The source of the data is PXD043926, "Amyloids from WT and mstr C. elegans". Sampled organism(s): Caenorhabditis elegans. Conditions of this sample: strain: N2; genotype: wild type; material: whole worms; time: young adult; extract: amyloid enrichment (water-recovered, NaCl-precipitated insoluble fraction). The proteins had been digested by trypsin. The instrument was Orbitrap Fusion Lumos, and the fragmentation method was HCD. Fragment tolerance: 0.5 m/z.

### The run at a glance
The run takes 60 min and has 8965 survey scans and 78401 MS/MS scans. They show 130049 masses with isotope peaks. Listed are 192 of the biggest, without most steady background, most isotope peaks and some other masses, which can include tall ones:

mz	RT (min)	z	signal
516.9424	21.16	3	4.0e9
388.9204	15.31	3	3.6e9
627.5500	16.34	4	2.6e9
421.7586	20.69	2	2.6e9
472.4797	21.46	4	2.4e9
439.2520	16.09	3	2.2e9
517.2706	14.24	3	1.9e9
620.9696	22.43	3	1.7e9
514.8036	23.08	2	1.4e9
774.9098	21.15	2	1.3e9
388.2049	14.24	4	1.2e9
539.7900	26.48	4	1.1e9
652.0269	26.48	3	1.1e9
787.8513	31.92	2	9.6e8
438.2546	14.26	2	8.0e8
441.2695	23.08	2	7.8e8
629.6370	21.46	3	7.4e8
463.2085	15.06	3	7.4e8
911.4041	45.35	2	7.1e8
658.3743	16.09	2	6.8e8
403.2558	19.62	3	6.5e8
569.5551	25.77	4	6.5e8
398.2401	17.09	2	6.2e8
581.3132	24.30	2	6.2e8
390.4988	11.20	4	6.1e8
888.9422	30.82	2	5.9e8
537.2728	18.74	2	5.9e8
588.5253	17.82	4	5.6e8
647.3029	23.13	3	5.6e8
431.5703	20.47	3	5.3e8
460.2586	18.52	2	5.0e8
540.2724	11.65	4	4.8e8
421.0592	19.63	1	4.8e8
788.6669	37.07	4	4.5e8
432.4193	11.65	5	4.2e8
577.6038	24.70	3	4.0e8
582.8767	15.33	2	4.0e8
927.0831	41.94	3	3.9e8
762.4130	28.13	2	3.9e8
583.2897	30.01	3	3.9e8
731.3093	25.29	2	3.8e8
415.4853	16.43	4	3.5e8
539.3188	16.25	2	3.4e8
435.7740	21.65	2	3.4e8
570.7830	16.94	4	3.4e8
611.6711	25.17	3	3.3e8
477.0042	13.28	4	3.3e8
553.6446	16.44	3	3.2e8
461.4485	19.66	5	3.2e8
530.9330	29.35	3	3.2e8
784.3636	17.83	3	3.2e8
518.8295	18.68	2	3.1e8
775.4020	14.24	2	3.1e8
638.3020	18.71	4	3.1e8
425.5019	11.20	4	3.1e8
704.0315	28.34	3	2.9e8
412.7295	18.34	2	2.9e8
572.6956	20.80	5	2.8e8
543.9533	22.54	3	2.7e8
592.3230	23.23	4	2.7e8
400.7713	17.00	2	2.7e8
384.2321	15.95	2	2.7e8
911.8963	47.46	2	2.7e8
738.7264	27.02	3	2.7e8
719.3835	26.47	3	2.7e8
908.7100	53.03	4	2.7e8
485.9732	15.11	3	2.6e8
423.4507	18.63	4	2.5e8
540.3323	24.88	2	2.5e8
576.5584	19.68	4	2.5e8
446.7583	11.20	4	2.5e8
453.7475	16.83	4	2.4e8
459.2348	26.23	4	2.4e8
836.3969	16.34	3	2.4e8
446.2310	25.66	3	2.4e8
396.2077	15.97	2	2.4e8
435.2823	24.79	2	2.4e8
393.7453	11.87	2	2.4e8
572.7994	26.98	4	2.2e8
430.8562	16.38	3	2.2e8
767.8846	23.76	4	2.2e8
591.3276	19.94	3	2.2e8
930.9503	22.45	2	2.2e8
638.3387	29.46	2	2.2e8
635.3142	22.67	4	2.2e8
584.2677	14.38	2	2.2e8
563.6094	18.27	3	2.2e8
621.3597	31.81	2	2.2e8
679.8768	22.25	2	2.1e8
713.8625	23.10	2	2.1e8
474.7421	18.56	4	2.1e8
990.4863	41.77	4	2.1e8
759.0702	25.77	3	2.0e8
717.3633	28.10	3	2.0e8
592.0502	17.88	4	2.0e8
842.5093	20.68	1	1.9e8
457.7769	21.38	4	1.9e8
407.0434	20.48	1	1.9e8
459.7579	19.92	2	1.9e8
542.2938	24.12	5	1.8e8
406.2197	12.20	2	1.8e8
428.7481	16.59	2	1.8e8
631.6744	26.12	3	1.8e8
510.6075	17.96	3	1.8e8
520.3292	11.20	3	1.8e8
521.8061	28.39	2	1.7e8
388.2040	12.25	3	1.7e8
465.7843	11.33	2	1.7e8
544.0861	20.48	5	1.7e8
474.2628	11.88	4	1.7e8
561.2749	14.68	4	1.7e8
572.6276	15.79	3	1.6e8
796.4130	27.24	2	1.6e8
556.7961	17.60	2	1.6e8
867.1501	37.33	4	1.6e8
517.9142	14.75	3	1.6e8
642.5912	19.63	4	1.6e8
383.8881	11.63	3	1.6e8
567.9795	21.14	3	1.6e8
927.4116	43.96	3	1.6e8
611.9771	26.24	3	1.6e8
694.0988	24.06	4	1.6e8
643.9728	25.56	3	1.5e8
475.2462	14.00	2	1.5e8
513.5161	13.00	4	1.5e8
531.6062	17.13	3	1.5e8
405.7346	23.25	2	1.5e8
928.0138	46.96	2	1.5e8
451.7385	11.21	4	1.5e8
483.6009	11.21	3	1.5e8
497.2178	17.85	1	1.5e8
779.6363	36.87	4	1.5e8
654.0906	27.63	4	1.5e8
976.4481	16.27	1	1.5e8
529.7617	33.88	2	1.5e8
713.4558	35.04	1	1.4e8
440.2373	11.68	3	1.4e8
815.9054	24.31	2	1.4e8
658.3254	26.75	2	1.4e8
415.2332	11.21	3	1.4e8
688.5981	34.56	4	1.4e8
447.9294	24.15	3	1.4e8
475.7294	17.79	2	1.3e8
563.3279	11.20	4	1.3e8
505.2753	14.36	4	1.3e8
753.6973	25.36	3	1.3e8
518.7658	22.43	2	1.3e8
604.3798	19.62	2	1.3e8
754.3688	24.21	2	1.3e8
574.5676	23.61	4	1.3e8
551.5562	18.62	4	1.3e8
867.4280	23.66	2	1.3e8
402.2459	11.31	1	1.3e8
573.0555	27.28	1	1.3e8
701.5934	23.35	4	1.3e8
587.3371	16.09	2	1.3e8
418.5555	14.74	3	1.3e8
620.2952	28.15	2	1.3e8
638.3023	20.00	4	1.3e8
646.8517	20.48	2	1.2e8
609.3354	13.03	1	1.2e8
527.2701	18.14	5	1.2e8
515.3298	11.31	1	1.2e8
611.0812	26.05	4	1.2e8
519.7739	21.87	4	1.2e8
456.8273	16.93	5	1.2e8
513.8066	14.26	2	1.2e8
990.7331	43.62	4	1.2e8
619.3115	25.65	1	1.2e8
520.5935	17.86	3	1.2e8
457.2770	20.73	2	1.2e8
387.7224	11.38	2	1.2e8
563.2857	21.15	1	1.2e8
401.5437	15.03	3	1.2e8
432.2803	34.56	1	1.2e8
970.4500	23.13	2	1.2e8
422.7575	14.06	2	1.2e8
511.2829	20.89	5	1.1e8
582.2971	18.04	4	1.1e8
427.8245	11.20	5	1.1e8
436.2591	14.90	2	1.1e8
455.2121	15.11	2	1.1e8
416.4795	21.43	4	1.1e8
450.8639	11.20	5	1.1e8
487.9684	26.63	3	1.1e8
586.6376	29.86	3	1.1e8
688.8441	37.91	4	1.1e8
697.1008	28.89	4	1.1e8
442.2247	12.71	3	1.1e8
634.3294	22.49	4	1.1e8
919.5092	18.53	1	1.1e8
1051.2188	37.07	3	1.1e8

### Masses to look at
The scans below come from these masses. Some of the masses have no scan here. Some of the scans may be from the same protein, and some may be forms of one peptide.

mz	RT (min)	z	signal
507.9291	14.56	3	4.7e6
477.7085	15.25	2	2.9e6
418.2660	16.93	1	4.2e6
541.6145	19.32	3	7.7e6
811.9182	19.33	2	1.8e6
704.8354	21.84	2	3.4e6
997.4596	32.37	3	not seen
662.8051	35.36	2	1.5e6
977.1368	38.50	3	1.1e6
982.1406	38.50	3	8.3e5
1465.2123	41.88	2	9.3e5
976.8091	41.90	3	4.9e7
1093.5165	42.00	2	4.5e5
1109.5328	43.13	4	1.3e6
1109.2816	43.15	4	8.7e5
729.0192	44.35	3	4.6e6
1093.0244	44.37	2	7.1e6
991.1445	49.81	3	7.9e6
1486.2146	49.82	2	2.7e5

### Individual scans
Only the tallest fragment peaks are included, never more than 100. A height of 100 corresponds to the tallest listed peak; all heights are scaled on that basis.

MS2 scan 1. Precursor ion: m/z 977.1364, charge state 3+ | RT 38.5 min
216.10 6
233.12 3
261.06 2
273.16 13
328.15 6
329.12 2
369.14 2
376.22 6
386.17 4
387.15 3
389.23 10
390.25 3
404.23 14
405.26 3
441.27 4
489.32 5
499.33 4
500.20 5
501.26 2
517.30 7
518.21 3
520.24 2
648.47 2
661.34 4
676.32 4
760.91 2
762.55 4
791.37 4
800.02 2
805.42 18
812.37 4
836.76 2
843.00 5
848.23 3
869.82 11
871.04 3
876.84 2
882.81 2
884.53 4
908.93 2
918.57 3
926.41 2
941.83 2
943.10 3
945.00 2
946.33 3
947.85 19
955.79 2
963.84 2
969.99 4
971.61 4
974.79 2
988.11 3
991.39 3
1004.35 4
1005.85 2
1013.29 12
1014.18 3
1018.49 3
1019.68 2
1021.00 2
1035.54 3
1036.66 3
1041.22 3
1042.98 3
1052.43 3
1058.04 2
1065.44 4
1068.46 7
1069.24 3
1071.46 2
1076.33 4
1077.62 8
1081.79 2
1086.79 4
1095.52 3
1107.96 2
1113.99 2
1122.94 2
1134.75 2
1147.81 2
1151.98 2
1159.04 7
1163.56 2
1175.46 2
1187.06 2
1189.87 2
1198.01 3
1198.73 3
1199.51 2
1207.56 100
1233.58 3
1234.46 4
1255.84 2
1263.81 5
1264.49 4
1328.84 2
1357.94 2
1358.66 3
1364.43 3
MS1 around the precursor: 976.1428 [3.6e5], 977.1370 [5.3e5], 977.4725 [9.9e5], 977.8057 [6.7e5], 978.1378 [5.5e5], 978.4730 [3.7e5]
Annotation: y6 at 661.34, y16++ at 869.82, y19++ +MGV at 1013.29, y22++ +PYQ at 1207.56, y22+++ at 805.42, b2 +SQ at 216.10, b3 +G at 273.16, b4 +M at 404.23, b5 +I at 517.30, b7++ +PY at 389.23, b22++ at 1163.56, b4-H2O at 386.17, y18++ or b17-H2O++ at 947.85, b4 iso1 at 405.26, b5 iso1 at 518.21
Assignment: SQGMIPYQMGVNFLESQ(deam)AGKTGFGQPR (45%); alternatively SQGMIPYQMGVN(deam)FLESQAGKTGFGQPR (40%)
The site of the modification is ambiguous.
From: Calponin-like protein OV9M (clik-1, Q23050)

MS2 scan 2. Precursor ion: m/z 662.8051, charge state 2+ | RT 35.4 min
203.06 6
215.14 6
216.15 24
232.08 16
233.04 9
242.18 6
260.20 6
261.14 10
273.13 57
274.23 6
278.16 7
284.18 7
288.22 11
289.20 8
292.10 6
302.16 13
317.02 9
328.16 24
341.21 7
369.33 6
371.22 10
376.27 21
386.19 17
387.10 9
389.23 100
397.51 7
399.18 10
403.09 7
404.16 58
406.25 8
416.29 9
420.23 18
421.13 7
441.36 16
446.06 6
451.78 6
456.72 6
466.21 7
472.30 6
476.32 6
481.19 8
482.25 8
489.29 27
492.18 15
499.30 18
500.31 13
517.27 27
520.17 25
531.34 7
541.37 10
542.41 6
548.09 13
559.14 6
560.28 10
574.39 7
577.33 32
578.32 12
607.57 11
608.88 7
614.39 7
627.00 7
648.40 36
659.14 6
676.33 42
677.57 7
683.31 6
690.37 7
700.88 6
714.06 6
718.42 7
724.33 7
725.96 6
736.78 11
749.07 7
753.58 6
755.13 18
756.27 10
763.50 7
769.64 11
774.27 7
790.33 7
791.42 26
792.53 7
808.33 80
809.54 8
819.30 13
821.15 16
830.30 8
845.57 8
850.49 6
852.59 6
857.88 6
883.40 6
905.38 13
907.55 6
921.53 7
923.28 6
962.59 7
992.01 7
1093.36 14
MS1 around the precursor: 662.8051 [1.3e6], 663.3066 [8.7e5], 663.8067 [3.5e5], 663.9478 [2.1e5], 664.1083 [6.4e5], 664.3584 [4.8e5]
Annotation: y2 +VN at 232.08, y4 +MG at 420.23, y7 +PYQ at 808.33, y8 +I at 921.53, b2 +SQ at 216.15, b3 +G at 273.13, b4 +M at 404.16, b5 +I at 517.27, b6 +P at 614.39, b8 +YQ at 905.38, b10 +MG at 1093.36, y2-NH3 at 215.14, y7-H2O at 790.33, b4-H2O at 386.19, b5-H2O at 499.30, a5 at 489.29, y4 iso1 at 421.13
Assignment: SQGMIPYQMGVN (99%)
From: Calponin-like protein OV9M (clik-1, Q23050)

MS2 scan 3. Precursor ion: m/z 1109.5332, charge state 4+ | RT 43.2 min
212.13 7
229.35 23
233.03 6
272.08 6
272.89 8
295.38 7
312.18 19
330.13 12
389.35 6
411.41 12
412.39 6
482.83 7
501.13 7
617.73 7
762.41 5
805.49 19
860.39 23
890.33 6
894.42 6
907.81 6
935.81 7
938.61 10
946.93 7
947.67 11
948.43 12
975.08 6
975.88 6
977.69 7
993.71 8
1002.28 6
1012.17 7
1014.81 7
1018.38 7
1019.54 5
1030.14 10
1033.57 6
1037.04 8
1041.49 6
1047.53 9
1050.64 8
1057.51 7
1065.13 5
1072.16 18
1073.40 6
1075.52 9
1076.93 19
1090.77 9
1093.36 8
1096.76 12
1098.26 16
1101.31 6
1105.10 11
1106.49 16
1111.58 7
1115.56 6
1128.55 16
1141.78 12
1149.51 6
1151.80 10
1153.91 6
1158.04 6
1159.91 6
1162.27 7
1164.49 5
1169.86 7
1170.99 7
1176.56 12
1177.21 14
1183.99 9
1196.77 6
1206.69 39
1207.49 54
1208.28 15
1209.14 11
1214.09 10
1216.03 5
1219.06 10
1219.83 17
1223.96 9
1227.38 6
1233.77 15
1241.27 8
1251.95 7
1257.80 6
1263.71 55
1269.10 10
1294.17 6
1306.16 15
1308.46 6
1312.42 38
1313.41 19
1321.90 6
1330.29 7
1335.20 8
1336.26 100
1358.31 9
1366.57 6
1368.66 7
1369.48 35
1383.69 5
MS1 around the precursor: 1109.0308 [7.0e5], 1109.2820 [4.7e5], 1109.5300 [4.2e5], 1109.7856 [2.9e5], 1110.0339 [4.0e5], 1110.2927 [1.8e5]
Annotation: y7 at 762.41, y9 +GK at 947.67, y12 +SQA at 1233.77, y20++ at 1076.93, y22++ +PY at 1206.69, y32+++ at 1176.56, b3 +NNT at 330.13, b9 at 977.69, b2-NH3 at 212.13, b3-H2O at 312.18, b4-H2O at 411.41, b2 or y4++ at 229.35
Assignment: NNTVAFMQAQDQRSQGMIPYQMGVNFLESQAGKTGFGQPR at M+3 (98%)
From: Calponin-like protein OV9M (clik-1, Q23050)

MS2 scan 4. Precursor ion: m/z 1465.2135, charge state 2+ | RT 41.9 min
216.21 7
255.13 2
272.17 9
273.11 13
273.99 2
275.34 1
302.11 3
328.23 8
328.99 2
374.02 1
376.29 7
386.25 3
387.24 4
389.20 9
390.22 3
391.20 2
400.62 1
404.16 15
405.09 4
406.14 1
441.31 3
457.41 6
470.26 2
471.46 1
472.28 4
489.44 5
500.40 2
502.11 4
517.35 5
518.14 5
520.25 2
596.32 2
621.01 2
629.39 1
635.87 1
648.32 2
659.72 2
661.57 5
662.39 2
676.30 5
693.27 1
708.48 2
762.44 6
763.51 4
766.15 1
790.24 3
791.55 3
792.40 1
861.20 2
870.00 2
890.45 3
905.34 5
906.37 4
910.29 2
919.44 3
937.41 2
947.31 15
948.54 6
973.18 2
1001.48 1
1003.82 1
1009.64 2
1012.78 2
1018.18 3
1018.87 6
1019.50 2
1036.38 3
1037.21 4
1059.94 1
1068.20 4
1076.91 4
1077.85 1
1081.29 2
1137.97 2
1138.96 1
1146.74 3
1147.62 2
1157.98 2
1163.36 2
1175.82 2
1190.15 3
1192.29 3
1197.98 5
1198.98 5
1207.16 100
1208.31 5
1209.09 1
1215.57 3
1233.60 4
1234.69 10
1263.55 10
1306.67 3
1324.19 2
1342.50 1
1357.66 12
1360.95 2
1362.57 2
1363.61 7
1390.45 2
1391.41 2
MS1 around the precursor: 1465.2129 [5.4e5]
Annotation: y2 +PR at 272.17, y4 +GQ at 457.41, y6 +GF at 661.57, y7 +T at 762.44, y8 +K at 890.45, y11 +QAG at 1146.74, y12 +S at 1233.60, y23++ at 1263.55, y25++ +GM at 1357.66, b2 +SQ at 216.21, b3 +G at 273.11, b4 +M at 404.16, b5 +I at 517.35, b8 +PYQ at 905.34, b9 +M at 1036.38, b12 +GVN at 1306.67, b4-H2O at 386.25, b4-NH3 at 387.24, b6-H2O at 596.32, b9-NH3 at 1019.50, a4 at 376.29, a5 at 489.44, y18++ or y9 at 947.31, b4 iso1 at 405.09, y6 iso1 at 662.39, y7 iso1 at 763.51, b8 iso1 at 906.37, y11 iso1 at 1147.62
Assignment: SQGMIPYQMGVNFLESQAGKTGFGQPR at M+1 (65%); alternatively SQGMIPYQMGVNFLESQ(deam)AGKTGFGQPR (25%); alternatively SQGMIPYQMGVN(deam)FLESQAGKTGFGQPR (5%)
The 1 Da shift has two readings: isotope or deamidation.
From: Calponin-like protein OV9M (clik-1, Q23050)

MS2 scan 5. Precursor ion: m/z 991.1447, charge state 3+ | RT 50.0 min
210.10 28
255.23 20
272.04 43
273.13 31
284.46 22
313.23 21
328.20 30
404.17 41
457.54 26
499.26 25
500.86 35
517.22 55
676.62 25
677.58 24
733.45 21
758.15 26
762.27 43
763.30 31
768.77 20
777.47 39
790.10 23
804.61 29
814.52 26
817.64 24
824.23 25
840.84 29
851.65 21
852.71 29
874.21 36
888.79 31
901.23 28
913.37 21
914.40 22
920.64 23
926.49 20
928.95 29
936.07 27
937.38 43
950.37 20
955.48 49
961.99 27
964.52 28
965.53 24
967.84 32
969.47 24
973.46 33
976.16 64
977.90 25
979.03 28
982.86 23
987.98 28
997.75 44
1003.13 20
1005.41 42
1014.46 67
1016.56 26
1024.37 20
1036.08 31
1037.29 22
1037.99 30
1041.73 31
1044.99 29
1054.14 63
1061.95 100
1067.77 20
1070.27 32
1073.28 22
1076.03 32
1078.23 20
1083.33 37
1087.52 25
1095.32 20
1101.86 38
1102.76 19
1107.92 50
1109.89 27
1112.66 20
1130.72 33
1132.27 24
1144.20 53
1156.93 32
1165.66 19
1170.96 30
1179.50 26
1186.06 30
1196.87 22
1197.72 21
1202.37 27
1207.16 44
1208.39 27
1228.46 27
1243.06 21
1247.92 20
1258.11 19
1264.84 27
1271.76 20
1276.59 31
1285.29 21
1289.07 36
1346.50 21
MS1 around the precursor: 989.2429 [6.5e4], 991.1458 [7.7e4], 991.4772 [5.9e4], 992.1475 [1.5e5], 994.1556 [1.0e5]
Annotation: y2 +PR at 272.04, y7 at 762.27, y12 at 1276.59, y21++ at 1179.50, y22++ +P at 1228.46, b4 at 404.17, b5 +I at 517.22, b7 +PY at 777.47, b23++ at 1258.11, b5-H2O at 499.26, y2-NH3 or b3-H2O at 255.23
Assignment: SQGMIPYQMGVNFLESQAGK(carb)TGFGQPR (40%)
From: Calponin-like protein OV9M (clik-1, Q23050), if the peptide is right

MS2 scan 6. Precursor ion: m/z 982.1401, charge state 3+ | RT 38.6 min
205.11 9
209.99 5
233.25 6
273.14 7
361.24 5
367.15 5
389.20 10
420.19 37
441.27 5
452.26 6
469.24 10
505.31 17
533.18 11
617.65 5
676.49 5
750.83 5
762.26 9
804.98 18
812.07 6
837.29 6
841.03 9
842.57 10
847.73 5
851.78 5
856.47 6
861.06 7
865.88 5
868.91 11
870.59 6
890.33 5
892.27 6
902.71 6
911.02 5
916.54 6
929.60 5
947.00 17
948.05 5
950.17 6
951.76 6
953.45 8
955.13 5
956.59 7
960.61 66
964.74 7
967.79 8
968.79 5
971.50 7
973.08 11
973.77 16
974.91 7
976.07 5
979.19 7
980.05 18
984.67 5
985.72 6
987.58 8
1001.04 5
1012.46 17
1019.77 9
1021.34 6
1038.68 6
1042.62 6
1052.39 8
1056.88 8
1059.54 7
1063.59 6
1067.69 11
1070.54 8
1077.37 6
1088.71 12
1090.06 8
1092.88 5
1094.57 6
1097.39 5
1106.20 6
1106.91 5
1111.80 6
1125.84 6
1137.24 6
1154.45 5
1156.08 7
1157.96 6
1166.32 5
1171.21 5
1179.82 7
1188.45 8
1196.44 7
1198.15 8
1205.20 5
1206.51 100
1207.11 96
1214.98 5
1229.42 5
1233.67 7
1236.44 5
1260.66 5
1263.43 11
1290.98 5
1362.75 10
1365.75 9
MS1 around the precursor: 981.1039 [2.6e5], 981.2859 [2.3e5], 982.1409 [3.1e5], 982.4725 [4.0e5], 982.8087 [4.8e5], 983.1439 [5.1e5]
Annotation: y7 at 762.26, y8 +K at 890.33, y12 at 1233.67, y13 +E at 1362.75, y15++ +FL at 812.07, y16++ +N at 868.91, y18++ +GV at 947.00, y19++ +M at 1012.46, y22++ +PYQ at 1206.51, y22+++ at 804.98, y23++ +I at 1263.43, y23+++ at 842.57, y26+++ +QGM(ox) at 953.45, b3 +SQG at 273.14, b4 +M(ox) at 420.19, b5 +I at 533.18, b9 at 1052.39, b22++ at 1171.21, y20-H2O++ at 1067.69, a5 at 505.31
Assignment: SQGM(ox)IPYQMGVNFLESQAGKTGFGQPR (99%)
From: Calponin-like protein OV9M (clik-1, Q23050)

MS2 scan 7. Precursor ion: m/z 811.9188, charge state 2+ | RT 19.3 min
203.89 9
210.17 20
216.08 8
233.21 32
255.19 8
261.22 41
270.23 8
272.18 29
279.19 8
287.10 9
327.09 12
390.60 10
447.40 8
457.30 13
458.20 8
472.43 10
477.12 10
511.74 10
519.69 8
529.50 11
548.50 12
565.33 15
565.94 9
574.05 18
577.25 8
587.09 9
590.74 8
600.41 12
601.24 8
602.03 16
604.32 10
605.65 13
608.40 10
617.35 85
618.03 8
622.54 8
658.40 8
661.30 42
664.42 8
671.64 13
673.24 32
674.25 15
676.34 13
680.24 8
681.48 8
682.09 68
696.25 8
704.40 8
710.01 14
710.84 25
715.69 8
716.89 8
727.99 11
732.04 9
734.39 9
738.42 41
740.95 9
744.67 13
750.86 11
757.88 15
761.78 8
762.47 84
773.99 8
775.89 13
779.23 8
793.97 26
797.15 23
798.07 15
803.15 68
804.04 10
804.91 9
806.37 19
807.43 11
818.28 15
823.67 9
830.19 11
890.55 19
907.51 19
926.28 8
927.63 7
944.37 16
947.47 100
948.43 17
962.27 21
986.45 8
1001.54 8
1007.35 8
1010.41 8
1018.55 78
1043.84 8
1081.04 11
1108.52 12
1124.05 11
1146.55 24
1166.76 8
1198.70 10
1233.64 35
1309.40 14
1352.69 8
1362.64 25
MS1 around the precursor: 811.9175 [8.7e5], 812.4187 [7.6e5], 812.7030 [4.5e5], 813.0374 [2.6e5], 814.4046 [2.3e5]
Against scan 6, this peptide measures about 1321.58 Da lighter. The peaks in common include scan 6's y7, y8, y12 and y13.
Annotation: y2 +PR at 272.18, y4 +GQ at 457.30, y5 +F at 604.32, y6 +G at 661.30, y7 +T at 762.47, y8 +K at 890.55, y9 +G at 947.47, y10 +A at 1018.55, y11 +Q at 1146.55, y11++ at 574.05, y12 +S at 1233.64, y12++ at 617.35, y13 +E at 1362.64, y13++ at 682.09, y14++ +L at 738.42, b2 +FL at 261.22, b4 +ES at 477.12, b6 +QA at 676.34, y2-NH3 at 255.19, b6-H2O at 658.40, a2 at 233.21, a5 at 577.25, prec-H2O++ at 803.15, y9 iso1 at 948.43
Assignment: FLESQAGKTGFGQPR (99%)
From: Calponin-like protein OV9M (clik-1, Q23050)

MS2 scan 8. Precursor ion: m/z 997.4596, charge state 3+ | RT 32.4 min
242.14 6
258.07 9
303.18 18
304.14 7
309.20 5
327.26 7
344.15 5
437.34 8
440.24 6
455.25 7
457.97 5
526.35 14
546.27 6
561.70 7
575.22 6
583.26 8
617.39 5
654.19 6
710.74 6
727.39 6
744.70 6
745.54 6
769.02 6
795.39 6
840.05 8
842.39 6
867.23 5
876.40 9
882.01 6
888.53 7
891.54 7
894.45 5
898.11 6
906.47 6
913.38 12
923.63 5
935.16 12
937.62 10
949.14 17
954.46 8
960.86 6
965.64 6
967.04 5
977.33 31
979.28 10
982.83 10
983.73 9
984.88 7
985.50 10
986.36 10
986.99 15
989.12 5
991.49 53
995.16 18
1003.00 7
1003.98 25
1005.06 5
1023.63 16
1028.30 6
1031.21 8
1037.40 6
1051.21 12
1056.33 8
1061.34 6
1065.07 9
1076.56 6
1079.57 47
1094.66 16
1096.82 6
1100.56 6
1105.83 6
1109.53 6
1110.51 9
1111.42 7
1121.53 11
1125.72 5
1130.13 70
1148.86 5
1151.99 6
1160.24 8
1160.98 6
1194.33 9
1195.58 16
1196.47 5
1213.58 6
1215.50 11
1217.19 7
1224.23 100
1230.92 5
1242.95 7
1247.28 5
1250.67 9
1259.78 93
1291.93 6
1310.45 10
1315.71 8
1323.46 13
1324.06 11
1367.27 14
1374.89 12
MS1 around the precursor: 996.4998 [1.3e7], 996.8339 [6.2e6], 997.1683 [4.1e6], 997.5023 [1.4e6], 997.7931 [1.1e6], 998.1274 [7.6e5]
Annotation: y2 +QR at 303.18, y4 +QD at 546.27, y5 +A at 617.39, y6 +Q at 745.54, y7 +M at 876.40, y8 +F at 1023.63, y15++ at 913.38, y17++ +GA at 977.33, y18++ +F at 1051.21, y19++ +G at 1079.57, y20++ +T at 1130.13, y21++ +M at 1195.58, y22++ +G at 1224.23, y23++ +A at 1259.78, y24++ +Q at 1324.06, y25++ +S at 1367.27, b3 +EGA at 258.07, y23-H2O++ at 1250.67, b4-H2O at 327.26, b6-H2O at 526.35, y16++ or b19++ at 949.14, y9 or b12 at 1094.66, prec-H2O+++ at 991.49
Assignment: EGASQAGMTGFGAFRNNTVAFMQAQDQR (99%)
From: Calponin-like protein OV9M (clik-1, Q23050)

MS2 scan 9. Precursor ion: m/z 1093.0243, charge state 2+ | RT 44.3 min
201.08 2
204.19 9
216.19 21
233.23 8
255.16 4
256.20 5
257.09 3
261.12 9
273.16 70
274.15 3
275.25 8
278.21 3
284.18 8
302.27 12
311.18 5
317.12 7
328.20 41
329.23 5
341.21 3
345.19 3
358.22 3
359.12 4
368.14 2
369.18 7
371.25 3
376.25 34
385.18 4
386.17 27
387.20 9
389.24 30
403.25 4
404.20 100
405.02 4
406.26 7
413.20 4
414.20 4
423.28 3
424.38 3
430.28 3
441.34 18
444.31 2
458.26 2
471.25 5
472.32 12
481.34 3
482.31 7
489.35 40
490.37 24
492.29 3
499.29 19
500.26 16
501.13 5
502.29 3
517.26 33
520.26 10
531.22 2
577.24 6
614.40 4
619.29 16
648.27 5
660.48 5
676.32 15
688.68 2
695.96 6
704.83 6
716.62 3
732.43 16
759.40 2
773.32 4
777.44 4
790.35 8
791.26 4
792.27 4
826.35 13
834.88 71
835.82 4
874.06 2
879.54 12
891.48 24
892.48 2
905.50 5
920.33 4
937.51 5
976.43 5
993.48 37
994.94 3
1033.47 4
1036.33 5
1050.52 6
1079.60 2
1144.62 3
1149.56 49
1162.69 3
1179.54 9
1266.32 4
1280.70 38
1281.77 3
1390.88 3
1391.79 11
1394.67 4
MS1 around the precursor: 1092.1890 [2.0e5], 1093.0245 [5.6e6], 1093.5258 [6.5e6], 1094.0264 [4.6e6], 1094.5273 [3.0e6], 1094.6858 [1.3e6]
Against scan 2, this peptide measures about 860.44 Da heavier. Shared peaks include scan 2's b2, b3, b4, b5, b6 and b8. Shifted by that mass: that scan's y4 to 1280.70 (y12 here).
Annotation: y2 +GK at 204.19, y3 +A at 275.25, y4 +Q at 403.25, y6 +ES at 619.29, y7 +L at 732.43, y8 +F at 879.54, y9 +N at 993.48, y11 +GV at 1149.56, y12 +M at 1280.70, y15++ +PYQ at 834.88, y16++ +I at 891.48, b2 +SQ at 216.19, b3 +G at 273.16, b4 +M at 404.20, b5 +I at 517.26, b6 +P at 614.40, b7 +Y at 777.44, b8 +Q at 905.50, y5-H2O at 472.32, y13-NH3 at 1391.79, b3-H2O at 255.16, b3-NH3 at 256.20, b4-H2O at 386.17, b5-H2O at 499.29, b7-H2O at 759.40, a4 at 376.25, a5 at 489.35, b4 iso1 at 405.02, y12 iso1 at 1281.77
Assignment: SQGMIPYQMGVNFLESQAGK (99%)
From: Calponin-like protein OV9M (clik-1, Q23050)

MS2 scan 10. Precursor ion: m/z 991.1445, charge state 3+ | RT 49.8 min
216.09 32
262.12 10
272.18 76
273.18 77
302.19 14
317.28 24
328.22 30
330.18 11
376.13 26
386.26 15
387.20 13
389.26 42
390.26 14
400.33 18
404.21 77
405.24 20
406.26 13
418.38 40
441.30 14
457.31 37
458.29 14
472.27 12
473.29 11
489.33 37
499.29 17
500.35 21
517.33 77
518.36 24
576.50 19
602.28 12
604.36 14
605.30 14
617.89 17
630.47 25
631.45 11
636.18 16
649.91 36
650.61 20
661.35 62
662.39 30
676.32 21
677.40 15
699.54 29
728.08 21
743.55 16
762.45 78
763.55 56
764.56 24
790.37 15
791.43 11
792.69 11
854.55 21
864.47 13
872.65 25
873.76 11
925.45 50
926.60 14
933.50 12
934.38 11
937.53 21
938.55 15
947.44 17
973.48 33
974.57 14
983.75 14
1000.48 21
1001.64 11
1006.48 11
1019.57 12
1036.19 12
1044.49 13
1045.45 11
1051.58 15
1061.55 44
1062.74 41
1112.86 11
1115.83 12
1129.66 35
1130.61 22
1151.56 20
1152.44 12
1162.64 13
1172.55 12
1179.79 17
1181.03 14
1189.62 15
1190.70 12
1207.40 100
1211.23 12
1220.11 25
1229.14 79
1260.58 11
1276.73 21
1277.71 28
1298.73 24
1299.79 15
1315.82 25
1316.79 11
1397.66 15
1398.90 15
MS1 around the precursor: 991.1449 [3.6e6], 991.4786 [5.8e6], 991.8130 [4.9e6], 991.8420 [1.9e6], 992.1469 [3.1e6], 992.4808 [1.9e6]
Relative to scan 9, this peptide measures about 786.38 Da heavier. Recurring here: that scan's b2, b3, b4 and b5. Moved by the same mass: that scan's y3 to 1061.55 (y10 here), y4 to 1189.62 (y11 here).
Annotation: y2 +PR at 272.18, y3 +Q at 400.33, y4 +G at 457.31, y5 +F at 604.36, y6 +G at 661.35, y7 +T at 762.45, y8 +K(carb) at 933.50, y10 +AG at 1061.55, y11 +Q at 1189.62, y12 +S at 1276.73, y21++ at 1179.79, b2 +SQ at 216.09, b3 +G at 273.18, b4 +M at 404.21, b5 +I at 517.33, b5-H2O at 499.29, a5 at 489.33, b4 iso1 at 405.24, y4 iso1 at 458.29, b5 iso1 at 518.36, y6 iso1 at 662.39, y11 iso1 at 1190.70
Assignment: SQGMIPYQMGVNFLESQAGK(carb)TGFGQPR (90%)
From: Calponin-like protein OV9M (clik-1, Q23050)

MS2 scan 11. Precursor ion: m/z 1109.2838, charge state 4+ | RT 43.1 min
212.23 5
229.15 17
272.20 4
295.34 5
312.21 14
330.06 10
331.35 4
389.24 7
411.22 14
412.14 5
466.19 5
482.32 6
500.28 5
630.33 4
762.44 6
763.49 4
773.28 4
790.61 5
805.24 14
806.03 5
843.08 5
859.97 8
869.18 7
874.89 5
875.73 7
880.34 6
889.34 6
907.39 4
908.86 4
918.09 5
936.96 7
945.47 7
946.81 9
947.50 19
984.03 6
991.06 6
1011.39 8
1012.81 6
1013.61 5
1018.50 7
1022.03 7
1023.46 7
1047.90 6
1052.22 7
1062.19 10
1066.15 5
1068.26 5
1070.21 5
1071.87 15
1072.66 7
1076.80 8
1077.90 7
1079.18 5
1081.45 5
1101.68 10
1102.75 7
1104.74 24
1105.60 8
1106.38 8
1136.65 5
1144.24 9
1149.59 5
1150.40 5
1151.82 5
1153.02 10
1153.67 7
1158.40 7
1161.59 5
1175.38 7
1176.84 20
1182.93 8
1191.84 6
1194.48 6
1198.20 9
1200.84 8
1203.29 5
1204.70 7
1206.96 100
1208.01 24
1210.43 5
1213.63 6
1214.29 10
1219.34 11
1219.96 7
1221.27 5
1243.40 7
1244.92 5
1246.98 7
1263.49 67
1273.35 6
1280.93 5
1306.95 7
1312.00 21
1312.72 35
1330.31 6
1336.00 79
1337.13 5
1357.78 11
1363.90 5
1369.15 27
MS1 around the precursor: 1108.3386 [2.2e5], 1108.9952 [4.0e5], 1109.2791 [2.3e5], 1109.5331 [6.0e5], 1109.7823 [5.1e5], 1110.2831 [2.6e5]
Annotation: y2 +PR at 272.20, y7 at 762.44, y9 +GK at 947.50, y10 +A at 1018.50, y20++ at 1076.80, y22++ +PY at 1206.96, y23++ +I at 1263.49, y29+++ at 1071.87, y33+++ at 1219.34, y35+++ +FM at 1312.00, b2 +NN at 229.15, b3 +T at 330.06, b5 +VA at 500.28, b18++ at 1011.39, b3-H2O at 312.21, b4-H2O at 411.22, b6-NH3 at 630.33
Assignment: NNTVAFMQAQDQRSQGMIPYQMGVNFLESQAGKTGFGQPR at M+2 (90%)
From: Calponin-like protein OV9M (clik-1, Q23050)

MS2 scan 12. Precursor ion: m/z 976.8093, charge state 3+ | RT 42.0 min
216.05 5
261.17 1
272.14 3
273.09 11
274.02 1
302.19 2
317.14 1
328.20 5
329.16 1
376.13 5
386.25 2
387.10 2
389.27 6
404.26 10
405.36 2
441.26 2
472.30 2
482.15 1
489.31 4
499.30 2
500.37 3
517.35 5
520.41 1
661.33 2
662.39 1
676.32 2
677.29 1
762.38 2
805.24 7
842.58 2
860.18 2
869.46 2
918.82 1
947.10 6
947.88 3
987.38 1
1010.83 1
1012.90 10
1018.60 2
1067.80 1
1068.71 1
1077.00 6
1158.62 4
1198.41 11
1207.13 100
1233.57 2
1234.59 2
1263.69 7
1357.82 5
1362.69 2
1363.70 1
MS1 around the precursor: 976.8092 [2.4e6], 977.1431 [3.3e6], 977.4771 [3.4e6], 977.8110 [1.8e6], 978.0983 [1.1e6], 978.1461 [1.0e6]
Relative to scan 6, the neutral mass is about 15.99 Da lighter. Recurring here: that scan's b3, y7, y12, y13 and y19++. Moved by the same mass: scan 6's b4 to 404.26, b5 to 517.35.
Annotation: y2 +PR at 272.14, y6 at 661.33, y7 +T at 762.38, y10 +AGK at 1018.60, y12 +SQ at 1233.57, y13 +E at 1362.69, y19++ at 1012.90, y20++ +Q at 1077.00, b2 +SQ at 216.05, b3 +G at 273.09, b4 +M at 404.26, b5 +I at 517.35, b7++ +PY at 389.27, y22-NH3++ at 1198.41, b4-H2O at 386.25, a4 at 376.13, a5 at 489.31, b4 iso1 at 405.36, y6 iso1 at 662.39, y12 iso1 at 1234.59, y13 iso1 at 1363.70
Assignment: SQGMIPYQMGVNFLESQAGKTGFGQPR (99%)
From: Calponin-like protein OV9M (clik-1, Q23050)

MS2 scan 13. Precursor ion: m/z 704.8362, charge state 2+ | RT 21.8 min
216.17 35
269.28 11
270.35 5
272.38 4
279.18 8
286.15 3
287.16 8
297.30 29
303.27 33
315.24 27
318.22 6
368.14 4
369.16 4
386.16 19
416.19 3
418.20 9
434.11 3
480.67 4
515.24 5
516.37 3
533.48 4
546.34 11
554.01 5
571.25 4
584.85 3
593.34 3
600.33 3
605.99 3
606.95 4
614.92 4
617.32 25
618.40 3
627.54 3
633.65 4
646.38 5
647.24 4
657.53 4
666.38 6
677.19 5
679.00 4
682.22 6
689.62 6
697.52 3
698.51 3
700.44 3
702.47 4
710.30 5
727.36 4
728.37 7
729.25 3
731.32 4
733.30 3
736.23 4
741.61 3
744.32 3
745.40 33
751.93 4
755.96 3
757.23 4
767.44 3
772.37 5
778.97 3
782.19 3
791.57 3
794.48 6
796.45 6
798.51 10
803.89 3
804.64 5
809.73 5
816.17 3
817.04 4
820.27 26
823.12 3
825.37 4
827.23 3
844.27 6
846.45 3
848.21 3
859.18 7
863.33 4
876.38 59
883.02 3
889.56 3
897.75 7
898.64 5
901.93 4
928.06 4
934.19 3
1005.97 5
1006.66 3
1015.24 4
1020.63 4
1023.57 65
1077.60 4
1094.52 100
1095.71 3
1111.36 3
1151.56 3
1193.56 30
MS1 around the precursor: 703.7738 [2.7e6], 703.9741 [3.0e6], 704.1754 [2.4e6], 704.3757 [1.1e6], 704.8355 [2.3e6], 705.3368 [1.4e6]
Relative to scan 8, the neutral mass is about 1581.70 Da lighter. Recurring here: scan 8's y2, y4, y5, y6, y7 and y8.
Annotation: y2 +QR at 303.27, y3 +D at 418.20, y4 +Q at 546.34, y5 +A at 617.32, y6 +Q at 745.40, y7 +M at 876.38, y8 +F at 1023.57, y9 +A at 1094.52, y10 +V at 1193.56, b2 +NT at 216.17, b3 +V at 315.24, b4 +A at 386.16, y2-NH3 at 286.15, y5-NH3 at 600.33, y6-H2O at 727.36, y6-NH3 at 728.37, b3-H2O at 297.30, b4-H2O at 368.14, b4-NH3 at 369.16, b5-H2O at 515.24, b6-H2O at 646.38, b8-NH3 at 846.45, a3 at 287.16, y5 iso1 at 618.40, y6-NH3 iso1 at 729.25, y9 iso1 at 1095.71
Assignment: NTVAFMQAQDQR (99%)
From: Calponin-like protein OV9M (clik-1, Q23050)

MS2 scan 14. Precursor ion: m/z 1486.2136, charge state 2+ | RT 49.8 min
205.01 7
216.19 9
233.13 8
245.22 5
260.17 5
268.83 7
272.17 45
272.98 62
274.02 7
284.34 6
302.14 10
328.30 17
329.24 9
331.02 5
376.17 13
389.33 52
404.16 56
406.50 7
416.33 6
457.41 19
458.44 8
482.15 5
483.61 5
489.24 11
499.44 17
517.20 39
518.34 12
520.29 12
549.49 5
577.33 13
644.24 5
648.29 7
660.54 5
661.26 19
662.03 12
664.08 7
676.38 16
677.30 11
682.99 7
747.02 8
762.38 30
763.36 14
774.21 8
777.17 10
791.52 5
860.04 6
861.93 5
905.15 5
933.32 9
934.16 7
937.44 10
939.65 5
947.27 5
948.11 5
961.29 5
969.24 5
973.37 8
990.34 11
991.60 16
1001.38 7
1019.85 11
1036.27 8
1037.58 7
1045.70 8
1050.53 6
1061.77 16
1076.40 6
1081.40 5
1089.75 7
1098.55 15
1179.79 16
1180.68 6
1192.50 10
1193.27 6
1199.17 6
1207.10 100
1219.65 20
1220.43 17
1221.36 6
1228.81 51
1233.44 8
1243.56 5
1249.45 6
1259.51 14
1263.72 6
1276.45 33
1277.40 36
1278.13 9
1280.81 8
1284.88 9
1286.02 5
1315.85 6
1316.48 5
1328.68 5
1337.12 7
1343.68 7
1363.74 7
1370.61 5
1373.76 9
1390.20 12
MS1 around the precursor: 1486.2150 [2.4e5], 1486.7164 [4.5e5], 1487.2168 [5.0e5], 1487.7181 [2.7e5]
The same neutral mass as scan 10, in a different charge state and at about the same time. Recurring here: scan 10's y2, y4, y6, y7, y8, y10, y12 and y21++.
Annotation: y2 +PR at 272.17, y4 +GQ at 457.41, y6 +GF at 661.26, y7 +T at 762.38, y8 +K(carb) at 933.32, y9 +G at 990.34, y10 +A at 1061.77, y12 +SQ at 1276.45, y21++ at 1179.79, y23++ +IP at 1284.88, b2 +SQ at 216.19, b3 +G at 272.98, b4 +M at 404.16, b5 +I at 517.20, b7 +PY at 777.17, b9 +QM at 1036.27, b11 +GV at 1192.50, y6-NH3 at 644.24, y12-NH3 at 1259.51, b10-NH3 at 1076.40, a3 at 245.22, a4 at 376.17, a5 at 489.24, y4 iso1 at 458.44, b5 iso1 at 518.34, y7 iso1 at 763.36
Assignment: SQGMIPYQMGVNFLESQAGK(carb)TGFGQPR (85%)
From: Calponin-like protein OV9M (clik-1, Q23050)

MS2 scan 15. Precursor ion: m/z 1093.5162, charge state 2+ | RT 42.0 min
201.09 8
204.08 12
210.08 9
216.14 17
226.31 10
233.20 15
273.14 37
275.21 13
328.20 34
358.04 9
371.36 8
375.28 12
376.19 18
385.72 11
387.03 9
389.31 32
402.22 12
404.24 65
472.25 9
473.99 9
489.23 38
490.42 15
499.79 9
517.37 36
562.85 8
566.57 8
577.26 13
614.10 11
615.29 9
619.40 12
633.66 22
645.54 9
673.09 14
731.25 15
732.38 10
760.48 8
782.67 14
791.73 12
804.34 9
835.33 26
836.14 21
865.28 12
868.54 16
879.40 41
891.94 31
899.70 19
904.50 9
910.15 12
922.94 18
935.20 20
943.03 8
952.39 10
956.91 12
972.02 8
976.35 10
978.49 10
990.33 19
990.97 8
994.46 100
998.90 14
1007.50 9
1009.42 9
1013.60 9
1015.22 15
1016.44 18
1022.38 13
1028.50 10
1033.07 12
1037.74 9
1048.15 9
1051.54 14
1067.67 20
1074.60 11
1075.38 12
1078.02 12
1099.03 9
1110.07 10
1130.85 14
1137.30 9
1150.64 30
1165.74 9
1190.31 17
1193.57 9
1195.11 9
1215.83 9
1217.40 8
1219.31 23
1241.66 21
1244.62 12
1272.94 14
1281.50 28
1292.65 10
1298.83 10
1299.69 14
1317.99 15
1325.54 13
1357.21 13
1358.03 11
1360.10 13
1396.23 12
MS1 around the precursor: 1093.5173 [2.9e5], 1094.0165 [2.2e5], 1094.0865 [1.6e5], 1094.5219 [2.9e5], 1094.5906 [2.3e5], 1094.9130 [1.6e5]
Relative to scan 9, this peptide measures about 0.98 Da heavier. Shared peaks include that scan's b3, b4, b5, y2, y3, y6, y8 and y16++.
Annotation: y2 +GK at 204.08, y3 +A at 275.21, y6 +ESQ at 619.40, y8 +FL at 879.40, y9 +N(deam) at 994.46, y11 +GV at 1150.64, y12 +M at 1281.50, y16++ at 891.94, b2 +SQ at 216.14, b3 +G at 273.14, b4 +M at 404.24, b5 +I at 517.37, y5-H2O at 472.25, b4-NH3 at 387.03, b7-NH3 at 760.48, a4 at 376.19, a5 at 489.23
Assignment: SQGMIPYQMGVN(deam)FLESQAGK (99%)
From: Calponin-like protein OV9M (clik-1, Q23050)

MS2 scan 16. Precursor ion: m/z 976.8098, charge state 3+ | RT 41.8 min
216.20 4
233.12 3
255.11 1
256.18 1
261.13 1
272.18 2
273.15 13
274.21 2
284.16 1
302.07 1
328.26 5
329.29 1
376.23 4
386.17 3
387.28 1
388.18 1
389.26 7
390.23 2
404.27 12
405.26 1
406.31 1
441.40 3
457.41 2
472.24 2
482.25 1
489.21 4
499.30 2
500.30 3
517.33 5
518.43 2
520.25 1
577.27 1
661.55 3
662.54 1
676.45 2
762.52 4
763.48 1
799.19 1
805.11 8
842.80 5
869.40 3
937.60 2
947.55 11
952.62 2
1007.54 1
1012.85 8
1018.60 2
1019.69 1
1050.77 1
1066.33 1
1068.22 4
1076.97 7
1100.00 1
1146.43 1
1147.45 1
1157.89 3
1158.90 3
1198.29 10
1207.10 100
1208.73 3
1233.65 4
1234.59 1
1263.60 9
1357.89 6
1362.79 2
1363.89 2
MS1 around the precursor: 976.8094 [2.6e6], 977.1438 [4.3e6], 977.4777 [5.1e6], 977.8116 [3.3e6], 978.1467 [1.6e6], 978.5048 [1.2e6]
The same precursor as scan 12 and at about the same time. Recurring here: scan 12's b5, b7++, y6, y7, y10, y12, y13 and y19++.
Annotation: y4 at 457.41, y6 +GF at 661.55, y7 +T at 762.52, y9 +GK at 947.55, y10 +A at 1018.60, y12 +SQ at 1233.65, y13 +E at 1362.79, y19++ at 1012.85, y22+++ +PYQ at 805.11, y23++ +I at 1263.60, b2 +SQ at 216.20, b3 +G at 273.15, b4 +M at 404.27, b5 +I at 517.33, b7++ +PY at 389.26, b4-H2O at 386.17, b5-H2O at 499.30, b5-NH3 at 500.30, a4 at 376.23, b4 iso1 at 405.26, b5 iso1 at 518.43, y6 iso1 at 662.54, y7 iso1 at 763.48, y10 iso1 at 1019.69, y12 iso1 at 1234.59, y13 iso1 at 1363.89
Assignment: SQGMIPYQMGVNFLESQAGKTGFGQPR (99%)
From: Calponin-like protein OV9M (clik-1, Q23050)

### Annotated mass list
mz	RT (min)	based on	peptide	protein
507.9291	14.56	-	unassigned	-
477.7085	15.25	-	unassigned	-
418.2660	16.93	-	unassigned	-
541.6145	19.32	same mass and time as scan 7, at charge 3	FLESQAGKTGFGQPR	clik-1
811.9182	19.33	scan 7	FLESQAGKTGFGQPR	clik-1
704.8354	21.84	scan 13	NTVAFMQAQDQR	clik-1
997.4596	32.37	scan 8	EGASQAGMTGFGAFRNNTVAFMQAQDQR	clik-1
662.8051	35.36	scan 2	SQGMIPYQMGVN	clik-1
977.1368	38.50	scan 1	SQGMIPYQMGVNFLESQ(deam)AGKTGFGQPR (site uncertain)	clik-1
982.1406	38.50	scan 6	SQGM(ox)IPYQMGVNFLESQAGKTGFGQPR	clik-1
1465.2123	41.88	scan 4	SQGMIPYQMGVNFLESQAGKTGFGQPR at M+1 (uncertain)	clik-1
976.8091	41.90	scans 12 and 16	SQGMIPYQMGVNFLESQAGKTGFGQPR	clik-1
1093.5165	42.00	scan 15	SQGMIPYQMGVN(deam)FLESQAGK	clik-1
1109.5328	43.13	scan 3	NNTVAFMQAQDQRSQGMIPYQMGVNFLESQAGKTGFGQPR at M+3	clik-1
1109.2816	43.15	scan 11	NNTVAFMQAQDQRSQGMIPYQMGVNFLESQAGKTGFGQPR at M+2	clik-1
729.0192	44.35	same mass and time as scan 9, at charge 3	SQGMIPYQMGVNFLESQAGK	clik-1
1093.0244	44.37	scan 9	SQGMIPYQMGVNFLESQAGK	clik-1
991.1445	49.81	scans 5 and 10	SQGMIPYQMGVNFLESQAGK(carb)TGFGQPR	clik-1
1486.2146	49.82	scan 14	SQGMIPYQMGVNFLESQAGK(carb)TGFGQPR	clik-1

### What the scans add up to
- Scans 1, 2, 3, 4, 6, 7, 8, 9, 10, 11, 12, 13, 14, 15 and 16: 7 peptides of Calponin-like protein OV9M (clik-1, Q23050). These scans cover residues 293-347 of its 406 residues. Scan 5 may belong here too.